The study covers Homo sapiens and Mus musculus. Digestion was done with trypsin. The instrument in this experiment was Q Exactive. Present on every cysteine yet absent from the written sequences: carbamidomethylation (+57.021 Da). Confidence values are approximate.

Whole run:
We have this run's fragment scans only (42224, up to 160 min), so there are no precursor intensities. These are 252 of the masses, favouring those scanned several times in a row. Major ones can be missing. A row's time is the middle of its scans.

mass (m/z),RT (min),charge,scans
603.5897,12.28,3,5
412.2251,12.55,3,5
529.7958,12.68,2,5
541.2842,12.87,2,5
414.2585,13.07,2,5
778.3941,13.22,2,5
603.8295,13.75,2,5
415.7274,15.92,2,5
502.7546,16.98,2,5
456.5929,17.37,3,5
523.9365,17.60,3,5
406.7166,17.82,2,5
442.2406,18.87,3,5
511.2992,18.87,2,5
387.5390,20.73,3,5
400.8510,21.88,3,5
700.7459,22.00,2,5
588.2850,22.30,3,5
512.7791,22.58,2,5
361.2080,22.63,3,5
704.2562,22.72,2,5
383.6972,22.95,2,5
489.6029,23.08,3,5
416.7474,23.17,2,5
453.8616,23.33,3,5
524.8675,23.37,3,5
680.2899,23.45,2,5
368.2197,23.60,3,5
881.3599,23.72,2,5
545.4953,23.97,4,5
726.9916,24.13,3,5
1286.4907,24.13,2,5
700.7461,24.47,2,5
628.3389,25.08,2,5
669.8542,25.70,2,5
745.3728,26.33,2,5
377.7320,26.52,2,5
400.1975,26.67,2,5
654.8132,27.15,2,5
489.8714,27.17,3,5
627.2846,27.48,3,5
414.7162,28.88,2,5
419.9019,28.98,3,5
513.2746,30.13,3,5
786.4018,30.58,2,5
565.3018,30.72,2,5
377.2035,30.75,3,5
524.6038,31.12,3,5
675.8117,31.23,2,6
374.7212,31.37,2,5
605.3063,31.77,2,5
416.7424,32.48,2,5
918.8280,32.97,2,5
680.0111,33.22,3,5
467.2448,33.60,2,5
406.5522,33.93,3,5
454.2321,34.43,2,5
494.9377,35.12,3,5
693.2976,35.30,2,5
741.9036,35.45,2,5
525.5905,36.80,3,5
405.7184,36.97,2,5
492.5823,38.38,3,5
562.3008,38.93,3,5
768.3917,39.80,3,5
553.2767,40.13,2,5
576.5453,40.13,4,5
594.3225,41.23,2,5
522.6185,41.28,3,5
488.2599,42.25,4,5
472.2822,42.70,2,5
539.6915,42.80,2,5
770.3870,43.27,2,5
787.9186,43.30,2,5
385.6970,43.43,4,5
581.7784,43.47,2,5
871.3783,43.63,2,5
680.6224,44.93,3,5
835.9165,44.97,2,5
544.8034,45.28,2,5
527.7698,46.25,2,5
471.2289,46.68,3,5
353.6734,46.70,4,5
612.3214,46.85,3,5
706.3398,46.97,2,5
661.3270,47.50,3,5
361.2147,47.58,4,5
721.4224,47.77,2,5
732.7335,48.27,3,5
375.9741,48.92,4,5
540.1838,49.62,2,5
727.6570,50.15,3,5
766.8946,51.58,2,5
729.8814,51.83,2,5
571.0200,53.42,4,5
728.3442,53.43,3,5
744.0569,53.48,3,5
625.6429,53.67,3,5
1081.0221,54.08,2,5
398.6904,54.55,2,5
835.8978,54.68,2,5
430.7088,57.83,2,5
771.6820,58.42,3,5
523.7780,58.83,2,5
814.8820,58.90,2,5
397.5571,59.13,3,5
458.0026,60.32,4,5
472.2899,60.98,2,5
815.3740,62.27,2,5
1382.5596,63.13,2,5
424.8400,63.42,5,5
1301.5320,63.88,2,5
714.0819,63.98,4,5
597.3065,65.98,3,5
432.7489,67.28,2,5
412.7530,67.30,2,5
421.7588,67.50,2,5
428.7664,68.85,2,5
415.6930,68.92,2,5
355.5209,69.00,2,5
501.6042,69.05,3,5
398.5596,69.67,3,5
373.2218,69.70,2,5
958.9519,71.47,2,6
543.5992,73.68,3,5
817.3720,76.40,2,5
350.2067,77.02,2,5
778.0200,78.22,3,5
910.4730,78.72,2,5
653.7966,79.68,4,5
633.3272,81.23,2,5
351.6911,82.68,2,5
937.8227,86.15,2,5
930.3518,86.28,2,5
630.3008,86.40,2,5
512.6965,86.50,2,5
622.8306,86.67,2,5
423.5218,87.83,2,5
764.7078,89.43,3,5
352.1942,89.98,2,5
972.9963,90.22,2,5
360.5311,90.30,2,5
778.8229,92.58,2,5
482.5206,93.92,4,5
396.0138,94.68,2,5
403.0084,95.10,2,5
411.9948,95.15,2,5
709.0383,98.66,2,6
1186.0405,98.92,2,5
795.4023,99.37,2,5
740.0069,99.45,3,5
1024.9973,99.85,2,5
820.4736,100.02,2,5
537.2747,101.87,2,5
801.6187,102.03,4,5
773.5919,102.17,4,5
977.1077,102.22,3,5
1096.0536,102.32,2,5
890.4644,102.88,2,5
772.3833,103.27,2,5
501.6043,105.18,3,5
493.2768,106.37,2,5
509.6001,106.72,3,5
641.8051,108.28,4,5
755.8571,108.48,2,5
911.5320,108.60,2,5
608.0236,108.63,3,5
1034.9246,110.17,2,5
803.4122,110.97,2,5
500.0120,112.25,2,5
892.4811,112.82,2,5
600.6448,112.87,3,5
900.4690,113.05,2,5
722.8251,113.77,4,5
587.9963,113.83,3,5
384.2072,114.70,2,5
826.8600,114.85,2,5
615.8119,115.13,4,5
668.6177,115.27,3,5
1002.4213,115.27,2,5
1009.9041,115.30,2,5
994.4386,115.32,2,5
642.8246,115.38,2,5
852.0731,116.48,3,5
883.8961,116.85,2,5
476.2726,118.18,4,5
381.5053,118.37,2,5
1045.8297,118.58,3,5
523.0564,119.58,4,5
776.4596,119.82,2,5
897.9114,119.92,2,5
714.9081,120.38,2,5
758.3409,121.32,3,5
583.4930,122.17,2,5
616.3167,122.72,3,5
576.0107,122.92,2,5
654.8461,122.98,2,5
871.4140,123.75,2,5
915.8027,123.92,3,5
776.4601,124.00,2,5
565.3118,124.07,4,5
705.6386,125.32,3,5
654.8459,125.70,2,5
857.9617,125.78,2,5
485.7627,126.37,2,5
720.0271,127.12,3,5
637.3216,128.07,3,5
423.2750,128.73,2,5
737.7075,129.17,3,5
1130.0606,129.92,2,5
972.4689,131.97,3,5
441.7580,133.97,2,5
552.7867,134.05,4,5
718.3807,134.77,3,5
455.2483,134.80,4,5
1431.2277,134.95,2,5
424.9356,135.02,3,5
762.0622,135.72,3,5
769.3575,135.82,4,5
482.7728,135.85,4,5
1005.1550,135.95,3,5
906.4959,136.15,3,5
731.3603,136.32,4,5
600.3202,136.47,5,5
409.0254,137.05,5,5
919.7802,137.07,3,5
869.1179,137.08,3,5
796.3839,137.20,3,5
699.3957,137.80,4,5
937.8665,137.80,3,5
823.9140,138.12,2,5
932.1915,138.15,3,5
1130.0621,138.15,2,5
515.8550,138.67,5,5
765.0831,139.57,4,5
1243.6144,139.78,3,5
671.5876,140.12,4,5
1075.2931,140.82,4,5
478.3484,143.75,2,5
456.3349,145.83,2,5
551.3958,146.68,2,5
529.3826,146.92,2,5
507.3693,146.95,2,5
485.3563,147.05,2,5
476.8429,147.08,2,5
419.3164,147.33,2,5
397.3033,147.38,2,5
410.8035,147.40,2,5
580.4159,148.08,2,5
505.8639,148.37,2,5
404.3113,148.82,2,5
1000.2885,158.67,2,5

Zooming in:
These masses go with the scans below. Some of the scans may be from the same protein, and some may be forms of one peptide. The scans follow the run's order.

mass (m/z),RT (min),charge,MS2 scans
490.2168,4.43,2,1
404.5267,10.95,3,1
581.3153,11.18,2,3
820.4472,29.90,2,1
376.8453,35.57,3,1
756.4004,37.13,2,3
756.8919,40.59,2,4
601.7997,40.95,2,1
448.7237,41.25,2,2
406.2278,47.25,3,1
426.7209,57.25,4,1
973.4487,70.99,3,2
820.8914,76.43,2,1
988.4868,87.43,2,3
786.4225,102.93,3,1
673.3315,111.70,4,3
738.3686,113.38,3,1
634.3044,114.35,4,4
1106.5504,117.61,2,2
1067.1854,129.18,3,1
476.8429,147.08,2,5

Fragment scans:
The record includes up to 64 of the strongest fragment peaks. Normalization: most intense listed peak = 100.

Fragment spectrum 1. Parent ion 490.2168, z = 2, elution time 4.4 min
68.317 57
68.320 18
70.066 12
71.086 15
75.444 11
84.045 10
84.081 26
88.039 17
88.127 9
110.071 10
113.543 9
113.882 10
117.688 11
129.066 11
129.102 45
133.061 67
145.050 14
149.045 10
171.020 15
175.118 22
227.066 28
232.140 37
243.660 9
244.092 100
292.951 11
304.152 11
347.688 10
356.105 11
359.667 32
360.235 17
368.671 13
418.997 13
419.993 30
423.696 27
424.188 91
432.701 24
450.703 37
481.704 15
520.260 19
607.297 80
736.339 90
Fragment matches: 175.118: y1 +R, 232.140: y2 +G, 360.235: y3 +K, 520.260: y4 +C, 607.297: y5 +S, 304.152: y5(2+), 736.339: y6 +E, 368.671: y6(2+), 432.701: y7(2+) +Q, 244.092: b2 +DQ, 359.667: y6-H2O(2+), 423.696: y7-H2O(2+), 424.188: y7-NH3(2+), 227.066: b2-NH3, 356.105: b3-NH3, 88.039: a1, 481.704: precursor-NH3(2+), 84.045: imm. E-H2O, 84.081: imm. K-NH3
Proposed peptides:
1. DQESCKGR, probability 0.99

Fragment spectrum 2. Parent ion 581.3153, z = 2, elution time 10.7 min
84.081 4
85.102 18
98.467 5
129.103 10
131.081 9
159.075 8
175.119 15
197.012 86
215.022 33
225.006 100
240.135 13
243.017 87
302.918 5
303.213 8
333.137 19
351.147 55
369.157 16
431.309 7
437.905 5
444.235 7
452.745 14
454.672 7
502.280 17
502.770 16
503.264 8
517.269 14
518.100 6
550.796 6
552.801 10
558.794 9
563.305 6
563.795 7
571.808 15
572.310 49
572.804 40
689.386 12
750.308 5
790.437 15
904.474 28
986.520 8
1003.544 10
Fragment matches: 303.213: y2 +RK, 431.309: y3 +K, 689.386: y5 +EE, 790.437: y6 +T, 904.474: y7 +N, 452.745: y7(2+), 1003.544: y8 +V, 502.280: y8(2+), 552.801: y9(2+) +T, 159.075: b2 +GT, 129.103: y1-H2O, 444.235: y7-NH3(2+), 986.520: y8-NH3, 240.135: b3-H2O, 131.081: a2, 572.310: precursor-H2O(2+), 572.804: precursor-NH3(2+), 84.081: imm. K-NH3
Proposed peptides:
1. GTVNTEEKRK, probability 0.99

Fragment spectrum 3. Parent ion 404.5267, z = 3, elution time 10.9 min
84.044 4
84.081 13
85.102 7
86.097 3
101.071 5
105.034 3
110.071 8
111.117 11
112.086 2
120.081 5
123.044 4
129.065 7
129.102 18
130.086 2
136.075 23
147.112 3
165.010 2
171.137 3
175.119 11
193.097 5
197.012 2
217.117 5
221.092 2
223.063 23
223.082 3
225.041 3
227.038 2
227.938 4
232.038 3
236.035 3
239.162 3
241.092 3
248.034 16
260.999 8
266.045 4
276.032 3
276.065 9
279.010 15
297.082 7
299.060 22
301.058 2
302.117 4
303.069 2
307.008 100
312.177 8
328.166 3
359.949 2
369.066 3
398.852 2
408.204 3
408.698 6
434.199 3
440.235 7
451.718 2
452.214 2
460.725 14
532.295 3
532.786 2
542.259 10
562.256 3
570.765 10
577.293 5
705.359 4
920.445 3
Fragment matches: 175.119: y1 +R, 312.177: y2 +H, 440.235: y3 +Q, 577.293: y4 +H, 705.359: y5 +Q, 920.445: y7 +SQ, 460.725: y7(2+), 542.259: y8(2+) +Y, 570.765: y9(2+) +G, 129.065: b2 +AG, 408.698: y6-NH3(2+), 451.718: y7-H2O(2+), 452.214: y7-NH3(2+), 562.256: y9-NH3(2+), 101.071: a2, 398.852: precursor-NH3(3+), 84.044: imm. Q-NH3, 110.071: imm. H, 112.086: imm. R-NH3, 136.075: imm. Y
Proposed peptides:
1. AGYSQQHQHR, probability 0.99

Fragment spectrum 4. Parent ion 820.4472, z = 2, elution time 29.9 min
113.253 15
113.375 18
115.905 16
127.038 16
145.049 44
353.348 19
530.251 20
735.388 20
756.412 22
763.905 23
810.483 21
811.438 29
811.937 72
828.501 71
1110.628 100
Fragment matches: 828.501: y7, 1110.628: y10 +PGQ, 735.388: y14(2+), 763.905: y15(2+) +G, 530.251: b6, 810.483: y7-H2O, 811.438: precursor-H2O(2+), 811.937: precursor-NH3(2+)
Proposed peptides:
1. LGASNSPGQPNSVKRK, probability 0.90

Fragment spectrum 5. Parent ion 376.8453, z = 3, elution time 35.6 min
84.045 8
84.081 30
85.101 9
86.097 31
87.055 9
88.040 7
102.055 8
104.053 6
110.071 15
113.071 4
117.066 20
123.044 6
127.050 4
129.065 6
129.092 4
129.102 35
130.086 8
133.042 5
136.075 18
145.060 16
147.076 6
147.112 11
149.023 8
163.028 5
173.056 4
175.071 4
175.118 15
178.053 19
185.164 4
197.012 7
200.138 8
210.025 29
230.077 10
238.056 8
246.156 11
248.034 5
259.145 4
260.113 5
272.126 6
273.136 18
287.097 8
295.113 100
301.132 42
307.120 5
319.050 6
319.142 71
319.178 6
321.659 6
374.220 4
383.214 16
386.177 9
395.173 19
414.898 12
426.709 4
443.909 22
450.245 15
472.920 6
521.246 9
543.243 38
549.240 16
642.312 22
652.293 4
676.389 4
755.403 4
Fragment matches: 175.118: y1 +R, 246.156: y2 +A, 383.214: y3 +H, 543.243: y4 +C, 272.126: y4(2+), 642.312: y5 +V, 321.659: y5(2+), 521.246: y9(2+), 145.060: b2 +SG, 426.709: y7-NH3(2+), 127.050: b2-H2O, 117.066: a2, 287.097: int. GDN, 86.097: imm. L/I, 87.055: imm. N, 88.040: imm. D, 110.071: imm. H, 133.042: imm. C(cam)
Proposed peptides:
1. SGDNLVCHAR, probability 0.99

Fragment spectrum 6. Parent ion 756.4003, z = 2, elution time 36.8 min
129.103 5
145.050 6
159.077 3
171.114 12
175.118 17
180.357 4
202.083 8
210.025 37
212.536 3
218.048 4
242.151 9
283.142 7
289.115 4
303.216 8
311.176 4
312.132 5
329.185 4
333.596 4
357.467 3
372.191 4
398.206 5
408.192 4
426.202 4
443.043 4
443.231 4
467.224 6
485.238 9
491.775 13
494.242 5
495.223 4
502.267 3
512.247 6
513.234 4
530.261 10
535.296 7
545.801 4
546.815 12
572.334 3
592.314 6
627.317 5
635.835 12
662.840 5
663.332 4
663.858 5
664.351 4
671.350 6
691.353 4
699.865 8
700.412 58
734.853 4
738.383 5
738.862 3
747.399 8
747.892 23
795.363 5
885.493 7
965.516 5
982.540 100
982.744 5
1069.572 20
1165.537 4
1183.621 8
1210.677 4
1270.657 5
Against scan 4, the neutral mass is about 128.09 Da lighter. Recurring here: that scan's b6. Moved by the same mass, divided by the ion's charge: that scan's y7 to 700.412 (y6 here), y10 to 982.540 (y9 here), y14(2+) to 671.350 (y13(2+) here), y15(2+) to 699.865 (y14(2+) here).
Fragment matches: 175.118: y1 +R, 303.216: y2 +K, 700.412: y6, 885.493: y8 +GQ, 982.540: y9 +P, 491.775: y9(2+), 1069.572: y10 +S, 535.296: y10(2+), 1183.621: y11 +N, 592.314: y11(2+), 1270.657: y12 +S, 635.835: y12(2+), 671.350: y13(2+) +A, 699.865: y14(2+) +G, 171.114: b2 +LG, 242.151: b3 +A, 329.185: b4 +S, 443.231: b5 +N, 530.261: b6 +S, 627.317: b7 +P, 965.516: y9-NH3, 662.840: y13-NH3(2+), 691.353: y14-NH3(2+), 311.176: b4-H2O, 426.202: b5-NH3, 512.247: b6-H2O, 513.234: b6-NH3, 795.363: b9-NH3, 502.267: a6, 747.399: precursor-H2O(2+), 747.892: precursor-NH3(2+), 159.077: int. AS, 202.083: int. SN, 283.142: int. PGQ, 289.115: int. SNS, 398.206: int. PNSV
Proposed peptides:
1. LGASNSPGQPNSVKR, probability 0.99

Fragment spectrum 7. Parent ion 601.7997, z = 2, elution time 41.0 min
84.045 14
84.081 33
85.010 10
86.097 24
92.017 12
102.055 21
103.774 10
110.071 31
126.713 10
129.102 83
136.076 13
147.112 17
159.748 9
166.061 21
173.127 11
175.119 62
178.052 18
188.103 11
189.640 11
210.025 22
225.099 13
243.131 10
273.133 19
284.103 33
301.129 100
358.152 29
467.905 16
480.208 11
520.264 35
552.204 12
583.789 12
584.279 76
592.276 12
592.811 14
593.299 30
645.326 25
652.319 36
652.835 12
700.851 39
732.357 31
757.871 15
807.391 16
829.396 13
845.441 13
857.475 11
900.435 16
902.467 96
Fragment matches: 175.119: y1 +R, 645.326: y6, 732.357: y7 +S, 845.441: y8 +L, 902.467: y9 +G, 520.264: y10(2+) +H, 301.129: b2 +YH, 358.152: b3 +G, 829.396: b8, 273.133: a2, 84.045: imm. Q-NH3, 86.097: imm. L/I, 110.071: imm. H, 136.076: imm. Y
Proposed peptides:
1. YHGLSPSSQAR, probability 0.99

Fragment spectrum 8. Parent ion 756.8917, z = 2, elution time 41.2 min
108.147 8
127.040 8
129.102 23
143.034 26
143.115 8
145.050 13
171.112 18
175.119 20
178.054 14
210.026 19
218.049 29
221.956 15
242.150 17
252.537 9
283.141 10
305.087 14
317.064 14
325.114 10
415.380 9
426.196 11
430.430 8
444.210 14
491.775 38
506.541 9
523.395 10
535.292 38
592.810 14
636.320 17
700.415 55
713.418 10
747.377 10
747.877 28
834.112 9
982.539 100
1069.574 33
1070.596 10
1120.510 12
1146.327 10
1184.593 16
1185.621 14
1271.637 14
Relative to scan 6, this peptide measures about 0.98 Da heavier. Recurring here: that scan's b2, b3, y1, y6, y9, y9(2+), y10 and y10(2+). Moved by the same mass, divided by the ion's charge: scan 6's b5 to 444.210, y11 to 1184.593, y11(2+) to 592.810, y12 to 1271.637, y12(2+) to 636.320.
Fragment matches: 175.119: y1 +R, 700.415: y6, 982.539: y9 +PGQ, 491.775: y9(2+), 1069.574: y10 +S, 535.292: y10(2+), 1184.593: y11 +N[Deamidated], 592.810: y11(2+), 1271.637: y12 +S, 636.320: y12(2+), 171.112: b2 +LG, 242.150: b3 +A, 444.210: b5 +SN[Deamidated], 426.196: b5-H2O, 143.115: a2, 747.877: precursor-H2O(2+), 283.141: int. PGQ
Proposed peptides:
1. LGASN[Deamidated]SPGQPNSVKR, probability 0.99

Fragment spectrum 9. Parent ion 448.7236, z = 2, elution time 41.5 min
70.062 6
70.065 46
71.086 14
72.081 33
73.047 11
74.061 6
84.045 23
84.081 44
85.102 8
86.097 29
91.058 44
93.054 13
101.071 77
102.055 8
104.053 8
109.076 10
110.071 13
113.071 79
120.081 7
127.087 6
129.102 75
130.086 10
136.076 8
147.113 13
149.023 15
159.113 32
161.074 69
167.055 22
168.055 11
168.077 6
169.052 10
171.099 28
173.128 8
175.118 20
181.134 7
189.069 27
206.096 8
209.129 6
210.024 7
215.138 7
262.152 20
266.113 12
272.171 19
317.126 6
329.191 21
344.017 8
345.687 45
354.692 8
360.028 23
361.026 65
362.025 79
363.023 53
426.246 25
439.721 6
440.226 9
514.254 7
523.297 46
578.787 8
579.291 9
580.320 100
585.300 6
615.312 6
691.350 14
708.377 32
Fragment matches: 175.118: y1 +R, 272.171: y2 +P, 329.191: y3 +G, 426.246: y4 +P, 523.297: y5 +P, 262.152: y5(2+), 580.320: y6 +G, 708.377: y7 +Q, 354.692: y7(2+), 189.069: b2 +GM, 317.126: b3 +Q, 691.350: y7-NH3, 161.074: a2, 439.721: precursor-H2O(2+), 70.065: imm. P, 84.045: imm. Q-NH3, 101.071: imm. Q, 104.053: imm. M
Proposed peptides:
1. GMQGPPGPR, probability 0.99

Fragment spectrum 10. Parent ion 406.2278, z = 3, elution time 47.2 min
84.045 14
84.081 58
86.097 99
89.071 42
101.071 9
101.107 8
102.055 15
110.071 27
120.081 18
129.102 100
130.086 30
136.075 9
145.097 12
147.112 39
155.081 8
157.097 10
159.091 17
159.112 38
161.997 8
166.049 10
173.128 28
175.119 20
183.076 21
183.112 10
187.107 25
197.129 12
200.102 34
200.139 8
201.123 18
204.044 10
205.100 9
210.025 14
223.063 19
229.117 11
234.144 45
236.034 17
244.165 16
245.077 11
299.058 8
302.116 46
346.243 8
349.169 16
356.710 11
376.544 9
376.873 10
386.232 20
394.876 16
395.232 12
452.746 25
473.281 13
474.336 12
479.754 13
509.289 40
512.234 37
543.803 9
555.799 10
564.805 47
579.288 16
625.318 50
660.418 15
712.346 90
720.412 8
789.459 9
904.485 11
Fragment matches: 147.112: y1 +K, 346.243: y3 +AK, 474.336: y4 +K, 660.418: y5 +W, 789.459: y6 +E, 395.232: y6(2+), 904.485: y7 +D, 452.746: y7(2+), 509.289: y8(2+) +L, 200.102: b2 +AQ, 129.102: y1-H2O, 130.086: y1-NH3, 386.232: y6-H2O(2+), 564.805: y9-NH3(2+), 183.076: b2-NH3, 84.045: imm. E-H2O, 84.081: imm. K-NH3, 86.097: imm. L/I, 101.071: imm. Q, 101.107: imm. K, 102.055: imm. E, 159.091: imm. W
Proposed peptides:
1. AQLDEWKAKK, probability 0.99
Likely co-fragmented peptide: VSIYDSK [z=2] - 187.107: b2, 234.144: y2, 349.169: y3, 512.234: y4, 625.318: y5, 712.346: y6

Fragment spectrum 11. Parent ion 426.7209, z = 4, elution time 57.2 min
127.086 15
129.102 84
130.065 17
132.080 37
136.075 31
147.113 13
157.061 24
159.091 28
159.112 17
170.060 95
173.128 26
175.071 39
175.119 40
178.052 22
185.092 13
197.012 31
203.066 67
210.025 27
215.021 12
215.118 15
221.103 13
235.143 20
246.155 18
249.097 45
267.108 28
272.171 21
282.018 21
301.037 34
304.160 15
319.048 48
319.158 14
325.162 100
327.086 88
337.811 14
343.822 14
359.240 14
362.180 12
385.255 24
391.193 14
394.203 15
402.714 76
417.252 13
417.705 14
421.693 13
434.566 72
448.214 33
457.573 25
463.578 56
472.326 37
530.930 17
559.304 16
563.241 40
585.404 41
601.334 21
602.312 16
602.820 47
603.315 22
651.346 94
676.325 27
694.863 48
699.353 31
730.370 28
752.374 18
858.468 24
Fragment matches: 175.119: y1 +R, 272.171: y2 +P, 385.255: y3 +L, 601.334: y5 +SE, 730.370: y6 +E, 858.468: y7 +K, 559.304: y9(2+) +MK, 602.820: y10(2+) +S, 651.346: y11(2+) +P, 434.566: y11(3+), 694.863: y12(2+) +S, 463.578: y12(3+), 752.374: y13(2+) +D, 530.930: y14(3+) +S, 173.128: a2
Proposed peptides:
1. LSDSPSMKKESELPR, probability 0.99

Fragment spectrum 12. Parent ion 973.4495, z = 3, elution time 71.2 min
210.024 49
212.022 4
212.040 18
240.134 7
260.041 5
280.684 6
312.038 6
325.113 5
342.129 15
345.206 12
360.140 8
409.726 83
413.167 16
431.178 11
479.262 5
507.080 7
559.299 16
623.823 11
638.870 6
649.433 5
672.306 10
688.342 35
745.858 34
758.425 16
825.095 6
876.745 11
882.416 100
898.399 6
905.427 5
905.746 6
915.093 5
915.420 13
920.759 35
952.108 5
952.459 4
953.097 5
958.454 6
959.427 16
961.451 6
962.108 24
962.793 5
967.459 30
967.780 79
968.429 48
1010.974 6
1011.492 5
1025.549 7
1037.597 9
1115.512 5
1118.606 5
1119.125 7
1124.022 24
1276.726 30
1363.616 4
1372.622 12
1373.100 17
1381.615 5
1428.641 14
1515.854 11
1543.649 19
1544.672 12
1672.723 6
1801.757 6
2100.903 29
Fragment matches: 280.684: y4(2+), 345.206: y5(2+) +E, 409.726: y6(2+) +E, 559.299: y9(2+) +ALD, 623.823: y10(2+) +E, 688.342: y11(2+) +E, 745.858: y12(2+) +D, 1010.974: y17(2+), 1124.022: y19(2+) +PE, 882.416: y23(3+), 920.759: y24(3+) +N[Deamidated], 672.306: b7, 898.399: b9 +PE, 1428.641: b14, 1543.649: b15 +D, 1672.723: b16 +E, 1801.757: b17 +E, 2100.903: b20 +ALD, 1372.622: b25(2+), 1115.512: y19-NH3(2+), 1363.616: b25-H2O(2+), 967.459: precursor-H2O(3+), 967.780: precursor-NH3(3+), 342.129: int. EET-H2O, 360.140: int. EET
Proposed peptides:
1. ASN[Deamidated]GNARPETVTNDDEEALDEETKRR, probability 0.75
2. ASNGN[Deamidated]ARPETVTNDDEEALDEETKRR, probability 0.10
The site of the modification is ambiguous.

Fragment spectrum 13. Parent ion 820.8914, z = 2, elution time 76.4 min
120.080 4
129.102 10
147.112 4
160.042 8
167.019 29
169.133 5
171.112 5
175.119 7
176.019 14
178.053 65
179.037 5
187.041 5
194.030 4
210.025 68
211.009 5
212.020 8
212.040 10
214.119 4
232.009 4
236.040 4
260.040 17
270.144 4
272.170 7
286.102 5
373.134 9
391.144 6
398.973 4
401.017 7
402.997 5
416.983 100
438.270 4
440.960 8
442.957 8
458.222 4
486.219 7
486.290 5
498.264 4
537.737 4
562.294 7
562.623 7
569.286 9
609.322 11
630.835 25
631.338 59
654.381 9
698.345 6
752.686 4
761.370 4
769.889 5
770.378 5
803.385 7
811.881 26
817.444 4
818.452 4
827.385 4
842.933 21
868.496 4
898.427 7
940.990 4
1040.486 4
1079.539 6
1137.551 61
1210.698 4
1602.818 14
Fragment matches: 175.119: y1 +R, 272.170: y2 +P, 498.264: y4 +PE, 698.345: y6 +EA, 827.385: y7 +E, 898.427: y8 +A, 1040.486: y10 +AA, 1137.551: y11 +P, 569.286: y11(2+), 391.144: b4, 286.102: b3-H2O, 373.134: b4-H2O, 486.219: b5-H2O, 811.881: precursor-H2O(2+), 214.119: int. AAA
Proposed peptides:
1. SSESLPAAAEEAPEPR, probability 0.99

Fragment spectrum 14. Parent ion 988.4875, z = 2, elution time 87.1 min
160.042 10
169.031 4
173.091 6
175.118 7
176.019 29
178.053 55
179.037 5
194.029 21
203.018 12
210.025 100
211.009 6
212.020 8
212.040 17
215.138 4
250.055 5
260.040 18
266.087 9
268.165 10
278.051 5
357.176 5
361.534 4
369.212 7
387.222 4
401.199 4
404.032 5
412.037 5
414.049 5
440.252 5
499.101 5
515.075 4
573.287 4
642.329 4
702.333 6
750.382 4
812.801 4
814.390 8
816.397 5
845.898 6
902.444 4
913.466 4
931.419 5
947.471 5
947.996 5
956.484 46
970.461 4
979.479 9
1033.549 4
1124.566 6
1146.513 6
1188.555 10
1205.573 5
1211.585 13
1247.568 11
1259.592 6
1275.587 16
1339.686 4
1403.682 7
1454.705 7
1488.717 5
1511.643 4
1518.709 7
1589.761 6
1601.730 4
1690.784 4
Fragment matches: 175.118: y1 +R, 1188.555: y10, 1275.587: y11 +S, 1403.682: y12 +K, 1518.709: y13 +D, 1589.761: y14 +A, 1690.784: y15 +T, 845.898: y15(2+), 902.444: y16(2+) +L, 173.091: b2 +AT, 387.222: b4 +LT, 573.287: b6 +AD, 1601.730: b15, 750.382: y6-CH4SO, 1211.585: y11-CH4SO, 1339.686: y12-CH4SO, 1454.705: y13-CH4SO, 268.165: b3-H2O, 369.212: b4-H2O, 440.252: b5-H2O, 956.484: precursor-CH4SO(2+), 979.479: precursor-H2O(2+), 401.199: int. LTAD
Proposed peptides:
1. ATLTADKSSSTVYM[Oxidation]ELSR, probability 0.85

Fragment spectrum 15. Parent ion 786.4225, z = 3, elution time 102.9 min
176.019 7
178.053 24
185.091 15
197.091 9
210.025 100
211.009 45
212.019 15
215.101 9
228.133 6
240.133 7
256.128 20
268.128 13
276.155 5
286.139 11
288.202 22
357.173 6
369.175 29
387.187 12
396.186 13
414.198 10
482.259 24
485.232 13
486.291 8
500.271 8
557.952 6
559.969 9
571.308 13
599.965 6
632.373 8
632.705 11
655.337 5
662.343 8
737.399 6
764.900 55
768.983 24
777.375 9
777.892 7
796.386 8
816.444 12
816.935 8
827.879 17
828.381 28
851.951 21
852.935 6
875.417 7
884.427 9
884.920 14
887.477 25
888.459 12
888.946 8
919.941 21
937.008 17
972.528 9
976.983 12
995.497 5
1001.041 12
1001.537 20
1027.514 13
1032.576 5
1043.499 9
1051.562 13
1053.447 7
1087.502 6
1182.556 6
Fragment matches: 288.202: y2 +LR, 737.399: y14(2+), 816.444: y16(2+) +SA, 851.951: y17(2+) +A, 887.477: y18(2+) +A, 937.008: y19(2+) +V, 972.528: y20(2+) +A, 1001.041: y21(2+) +G, 1051.562: y22(2+) +T, 185.091: b2 +[Acetyl]-AA, 256.128: b3 +A, 357.173: b4 +T, 414.198: b5 +G, 485.232: b6 +A, 655.337: b8 +VA, 396.186: b5-H2O, 228.133: a3, 1001.537: y21(2+) 13C
Proposed peptides:
1. [Acetyl]-AAATGAVAASAASGQAEGKKITDLR, probability 0.90

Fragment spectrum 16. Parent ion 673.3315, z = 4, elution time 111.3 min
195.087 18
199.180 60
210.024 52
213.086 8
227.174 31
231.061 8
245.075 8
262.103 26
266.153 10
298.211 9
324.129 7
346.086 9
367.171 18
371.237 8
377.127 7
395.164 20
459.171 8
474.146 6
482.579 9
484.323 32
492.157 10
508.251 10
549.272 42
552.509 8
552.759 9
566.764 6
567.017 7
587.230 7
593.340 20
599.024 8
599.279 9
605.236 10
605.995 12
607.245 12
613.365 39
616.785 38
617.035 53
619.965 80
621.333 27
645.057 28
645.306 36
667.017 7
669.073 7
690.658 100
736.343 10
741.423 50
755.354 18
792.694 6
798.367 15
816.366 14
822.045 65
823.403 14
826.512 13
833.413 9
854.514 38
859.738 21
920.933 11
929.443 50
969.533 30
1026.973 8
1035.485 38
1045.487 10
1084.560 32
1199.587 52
Fragment matches: 266.153: y4(2+), 482.579: y11(3+), 823.403: y13(2+) +AE, 549.272: y13(3+), 929.443: y15(2+) +PD, 619.965: y15(3+), 1035.485: y17(2+) +PD, 690.658: y17(3+), 736.343: y18(3+) +H, 755.354: y19(3+) +G, 798.367: y20(3+) +E, 599.024: y20(4+), 822.045: y21(3+) +A, 616.785: y21(4+), 859.738: y22(3+) +L, 645.057: y22(4+), 227.174: b2 +LL, 298.211: b3 +A, 621.333: b6 +EGH, 833.413: b8 +PD, 1045.487: b10 +PD, 920.933: y15-NH3(2+), 1026.973: y17-NH3(2+), 199.180: a2, 593.340: a6, 669.073: precursor-NH3(4+), 195.087: int. GH, 213.086: int. PD, 324.129: int. EGH, 395.164: int. AEGH, 599.279: y20(4+) 13C, 617.035: y21(4+) 13C, 645.306: y22(4+) 13C
Proposed peptides:
1. LLAEGHPDPDAELQRMEQEAERR, probability 0.90

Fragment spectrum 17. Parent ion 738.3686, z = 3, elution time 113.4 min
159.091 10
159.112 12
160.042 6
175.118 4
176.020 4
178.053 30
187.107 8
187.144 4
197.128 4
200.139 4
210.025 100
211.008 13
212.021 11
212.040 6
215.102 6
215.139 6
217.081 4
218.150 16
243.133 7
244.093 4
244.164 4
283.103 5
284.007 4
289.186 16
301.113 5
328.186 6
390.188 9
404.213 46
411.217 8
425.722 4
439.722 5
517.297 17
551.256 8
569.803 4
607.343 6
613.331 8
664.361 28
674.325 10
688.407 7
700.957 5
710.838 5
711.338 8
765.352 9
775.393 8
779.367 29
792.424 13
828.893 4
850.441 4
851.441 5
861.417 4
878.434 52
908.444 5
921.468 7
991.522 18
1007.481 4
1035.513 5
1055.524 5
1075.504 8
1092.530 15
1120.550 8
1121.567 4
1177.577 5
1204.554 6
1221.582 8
Fragment matches: 218.150: y2 +AK, 551.256: b5, 779.367: b7 +IN[Deamidated], 390.188: b7(2+), 878.434: b8 +V, 439.722: b8(2+), 991.522: b9 +L, 1120.550: b10 +E, 1177.577: b11 +G, 710.838: b13(2+) +NE, 200.139: y2-H2O, 1075.504: y10-H2O, 1204.554: y11-H2O, 861.417: b8-NH3, 850.441: a8, 283.103: int. EGN-H2O, 301.113: int. EGN, 328.186: int. IN[Deamidated]V, 711.338: b13(2+) 13C
Proposed peptides:
1. LGEHNIN[Deamidated]VLEGNEQFVNSAK, probability 0.70
2. LGEHNIDVLEGGEQFIDAEK, probability 0.10
3. LGEHN[Deamidated]INVLEGNEQFVNSAK, probability 0.05

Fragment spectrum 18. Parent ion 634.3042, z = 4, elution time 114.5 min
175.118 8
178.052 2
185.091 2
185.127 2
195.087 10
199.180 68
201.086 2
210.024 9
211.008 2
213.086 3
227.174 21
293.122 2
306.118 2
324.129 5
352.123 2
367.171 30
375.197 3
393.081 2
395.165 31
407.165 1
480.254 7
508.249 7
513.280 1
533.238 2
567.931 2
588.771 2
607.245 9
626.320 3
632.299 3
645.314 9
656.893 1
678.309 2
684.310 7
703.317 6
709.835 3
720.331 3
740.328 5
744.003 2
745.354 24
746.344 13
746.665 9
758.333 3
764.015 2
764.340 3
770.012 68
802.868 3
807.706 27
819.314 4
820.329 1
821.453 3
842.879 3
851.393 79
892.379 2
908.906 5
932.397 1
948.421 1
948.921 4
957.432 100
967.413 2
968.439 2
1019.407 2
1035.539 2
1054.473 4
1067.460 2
Compared with scan 16, this peptide measures about 156.11 Da lighter. The peaks in common include scan 16's b2. Moved by the same mass, divided by the ion's charge: that scan's y13(2+) to 745.354 (y12(2+) here), y15(2+) to 851.393 (y14(2+) here), y15(3+) to 567.931 (y14(3+) here), y17(2+) to 957.432 (y16(2+) here), y18(3+) to 684.310 (y17(3+) here).
Fragment matches: 175.118: y1 +R, 375.197: y3 +AE, 632.299: y5 +QE, 892.379: y7 +ME, 588.771: y9(2+) +QR, 645.314: y10(2+) +L, 709.835: y11(2+) +E, 745.354: y12(2+) +A, 802.868: y13(2+) +D, 851.393: y14(2+) +P, 567.931: y14(3+), 908.906: y15(2+) +D, 957.432: y16(2+) +P, 684.310: y17(3+) +H, 1054.473: y18(2+) +G, 703.317: y18(3+), 770.012: y20(3+) +AE, 807.706: y21(3+) +L, 227.174: b2 +LL, 842.879: y14-NH3(2+), 948.421: y16-H2O(2+), 948.921: y16-NH3(2+), 199.180: a2, 185.091: int. PD-CO, 185.127: int. LA, 195.087: int. GH, 201.086: int. AE, 213.086: int. PD, 306.118: int. EGH-H2O, 324.129: int. EGH, 395.165: int. AEGH, 407.165: int. GHPD
Proposed peptides:
1. LLAEGHPDPDAELQRMEQEAER, probability 0.99

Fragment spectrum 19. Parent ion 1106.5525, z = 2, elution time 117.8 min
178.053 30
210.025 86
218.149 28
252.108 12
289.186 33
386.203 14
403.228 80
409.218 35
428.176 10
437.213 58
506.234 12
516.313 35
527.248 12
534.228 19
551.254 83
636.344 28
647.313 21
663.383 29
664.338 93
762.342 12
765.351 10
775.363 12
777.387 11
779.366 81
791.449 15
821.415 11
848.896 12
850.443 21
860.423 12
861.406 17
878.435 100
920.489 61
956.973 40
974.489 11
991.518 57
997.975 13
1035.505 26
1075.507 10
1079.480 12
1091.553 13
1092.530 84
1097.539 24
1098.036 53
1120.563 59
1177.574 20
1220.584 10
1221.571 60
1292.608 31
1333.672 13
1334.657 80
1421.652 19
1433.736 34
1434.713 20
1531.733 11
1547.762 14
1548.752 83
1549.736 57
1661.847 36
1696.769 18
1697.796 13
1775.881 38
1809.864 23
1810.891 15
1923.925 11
Fragment matches: 218.149: y2 +AK, 289.186: y3 +A, 403.228: y4 +N, 516.313: y5 +I, 663.383: y6 +F, 791.449: y7 +Q, 920.489: y8 +E, 1091.553: y10 +GN, 1220.584: y11 +E, 1333.672: y12 +L, 1547.762: y14 +DV, 437.213: b4, 551.254: b5 +N, 664.338: b6 +I, 779.366: b7 +D, 878.435: b8 +V, 991.518: b9 +L, 1120.563: b10 +E, 1177.574: b11 +G, 386.203: y4-NH3, 534.228: b5-NH3, 647.313: b6-NH3, 762.342: b7-NH3, 860.423: b8-H2O, 861.406: b8-NH3, 974.489: b9-NH3, 409.218: a4, 636.344: a6, 850.443: a8, 1097.539: precursor-NH3(2+), 252.108: int. HN, 1098.036: precursor-NH3(2+) 13C, 1548.752: y14 13C
Proposed peptides:
1. LGEHNIDVLEGNEQFINAAK via the M+1 peak, probability 0.90

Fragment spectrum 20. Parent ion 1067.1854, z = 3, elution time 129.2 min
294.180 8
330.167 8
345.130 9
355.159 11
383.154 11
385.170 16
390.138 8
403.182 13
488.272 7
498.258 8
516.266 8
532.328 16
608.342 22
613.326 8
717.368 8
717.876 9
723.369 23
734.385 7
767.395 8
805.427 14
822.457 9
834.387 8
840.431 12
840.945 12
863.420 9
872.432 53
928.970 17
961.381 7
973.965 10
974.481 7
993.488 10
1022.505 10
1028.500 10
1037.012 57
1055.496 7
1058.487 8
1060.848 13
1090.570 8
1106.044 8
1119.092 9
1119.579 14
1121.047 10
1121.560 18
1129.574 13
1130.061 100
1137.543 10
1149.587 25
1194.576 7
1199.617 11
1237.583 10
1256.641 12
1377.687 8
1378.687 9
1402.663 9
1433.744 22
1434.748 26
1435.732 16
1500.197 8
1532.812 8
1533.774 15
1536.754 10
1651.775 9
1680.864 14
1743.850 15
Fragment matches: 532.328: y4, 734.385: y6 +SD, 805.427: y7 +A, 1149.587: y10 +SEK, 1377.687: y12 +N[Deamidated]I, 1434.748: y13 +G, 717.876: y13(2+), 1533.774: y14 +V, 767.395: y14(2+), 1680.864: y15 +F, 840.945: y15(2+), 1090.570: y20(2+), 1119.092: y21(2+) +G, 961.381: b8, 717.368: y6-NH3, 1060.848: precursor-NH3(3+), 330.167: int. ISE, 1378.687: y12 13C
Proposed peptides:
1. AKENDENCGPTTTVFVGN[Deamidated]ISEKASDMLIR via the M+2 peak, probability 0.75
2. AKENDENCGPTTTVFVGNISEKASDMLIR via the M+3 peak, probability 0.15
Deamidation and a 13C precursor both add about 1 Da.

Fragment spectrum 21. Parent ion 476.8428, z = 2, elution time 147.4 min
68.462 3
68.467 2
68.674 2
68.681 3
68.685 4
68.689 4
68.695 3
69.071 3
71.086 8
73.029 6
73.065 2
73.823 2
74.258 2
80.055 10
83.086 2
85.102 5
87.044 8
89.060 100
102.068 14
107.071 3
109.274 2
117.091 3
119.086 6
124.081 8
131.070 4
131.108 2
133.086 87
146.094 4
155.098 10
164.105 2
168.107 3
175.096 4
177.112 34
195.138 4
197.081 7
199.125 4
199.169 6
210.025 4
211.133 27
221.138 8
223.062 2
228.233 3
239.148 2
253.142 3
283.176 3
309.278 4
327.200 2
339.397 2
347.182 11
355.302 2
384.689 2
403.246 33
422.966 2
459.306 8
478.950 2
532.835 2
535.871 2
Fragment matches: none made
Proposed peptides: unassigned

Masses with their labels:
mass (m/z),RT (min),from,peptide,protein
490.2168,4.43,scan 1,DQESCKGR,VTN
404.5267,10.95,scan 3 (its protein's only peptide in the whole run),AGYSQQHQHR,DNAJB14 (rests on one peptide)
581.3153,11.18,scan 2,GTVNTEEKRK,RBM25
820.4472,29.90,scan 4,LGASNSPGQPNSVKRK,RBM25
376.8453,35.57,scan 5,SGDNLVCHAR,CRLF1
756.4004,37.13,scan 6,LGASNSPGQPNSVKR,RBM25
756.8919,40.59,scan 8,LGASN[Deamidated]SPGQPNSVKR,RBM25
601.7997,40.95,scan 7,YHGLSPSSQAR,RECQL4
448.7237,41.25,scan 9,GMQGPPGPR,WDR33
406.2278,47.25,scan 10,AQLDEWKAKK,RBM25
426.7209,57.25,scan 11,LSDSPSMKKESELPR,POLDIP3
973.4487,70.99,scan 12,ASN[Deamidated]GNARPETVTNDDEEALDEETKRR (site uncertain),RBM25
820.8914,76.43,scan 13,SSESLPAAAEEAPEPR,RECQL4
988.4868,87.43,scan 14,ATLTADKSSSTVYM[Oxidation]ELSR,IgM heavy chain variable region (K7TRR2)
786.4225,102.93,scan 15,[Acetyl]-AAATGAVAASAASGQAEGKKITDLR,SLTM
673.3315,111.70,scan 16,LLAEGHPDPDAELQRMEQEAERR,RBM25
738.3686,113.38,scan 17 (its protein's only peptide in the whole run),LGEHNIN[Deamidated]VLEGNEQFVNSAK (uncertain),"Try4 (or a close relative), if the peptide is right (rests on one peptide)"
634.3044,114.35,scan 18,LLAEGHPDPDAELQRMEQEAER,RBM25
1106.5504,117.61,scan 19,LGEHNIDVLEGNEQFINAAK via the M+1 peak,"Trypsin (P00761) of Sus scrofa, a contaminant"
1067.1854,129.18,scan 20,AKENDENCGPTTTVFVGN[Deamidated]ISEKASDMLIR via the M+2 peak (uncertain),RBM25
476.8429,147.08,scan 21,no label,-

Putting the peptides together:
- Scans 2, 4, 6, 8, 10, 12, 16, 18 and 20: 8 peptides of RNA-binding protein 25 (RBM25, P49756). These scans cover residues 76-104, 167-176, 178-203, 550-572, 672-687 and 727-736 of its 843 residues.
- Scans 7 and 13: 2 peptides of ATP-dependent DNA helicase Q4 (RECQL4, O94761). These scans cover residues 61-76 and 319-329 of its 1208 residues.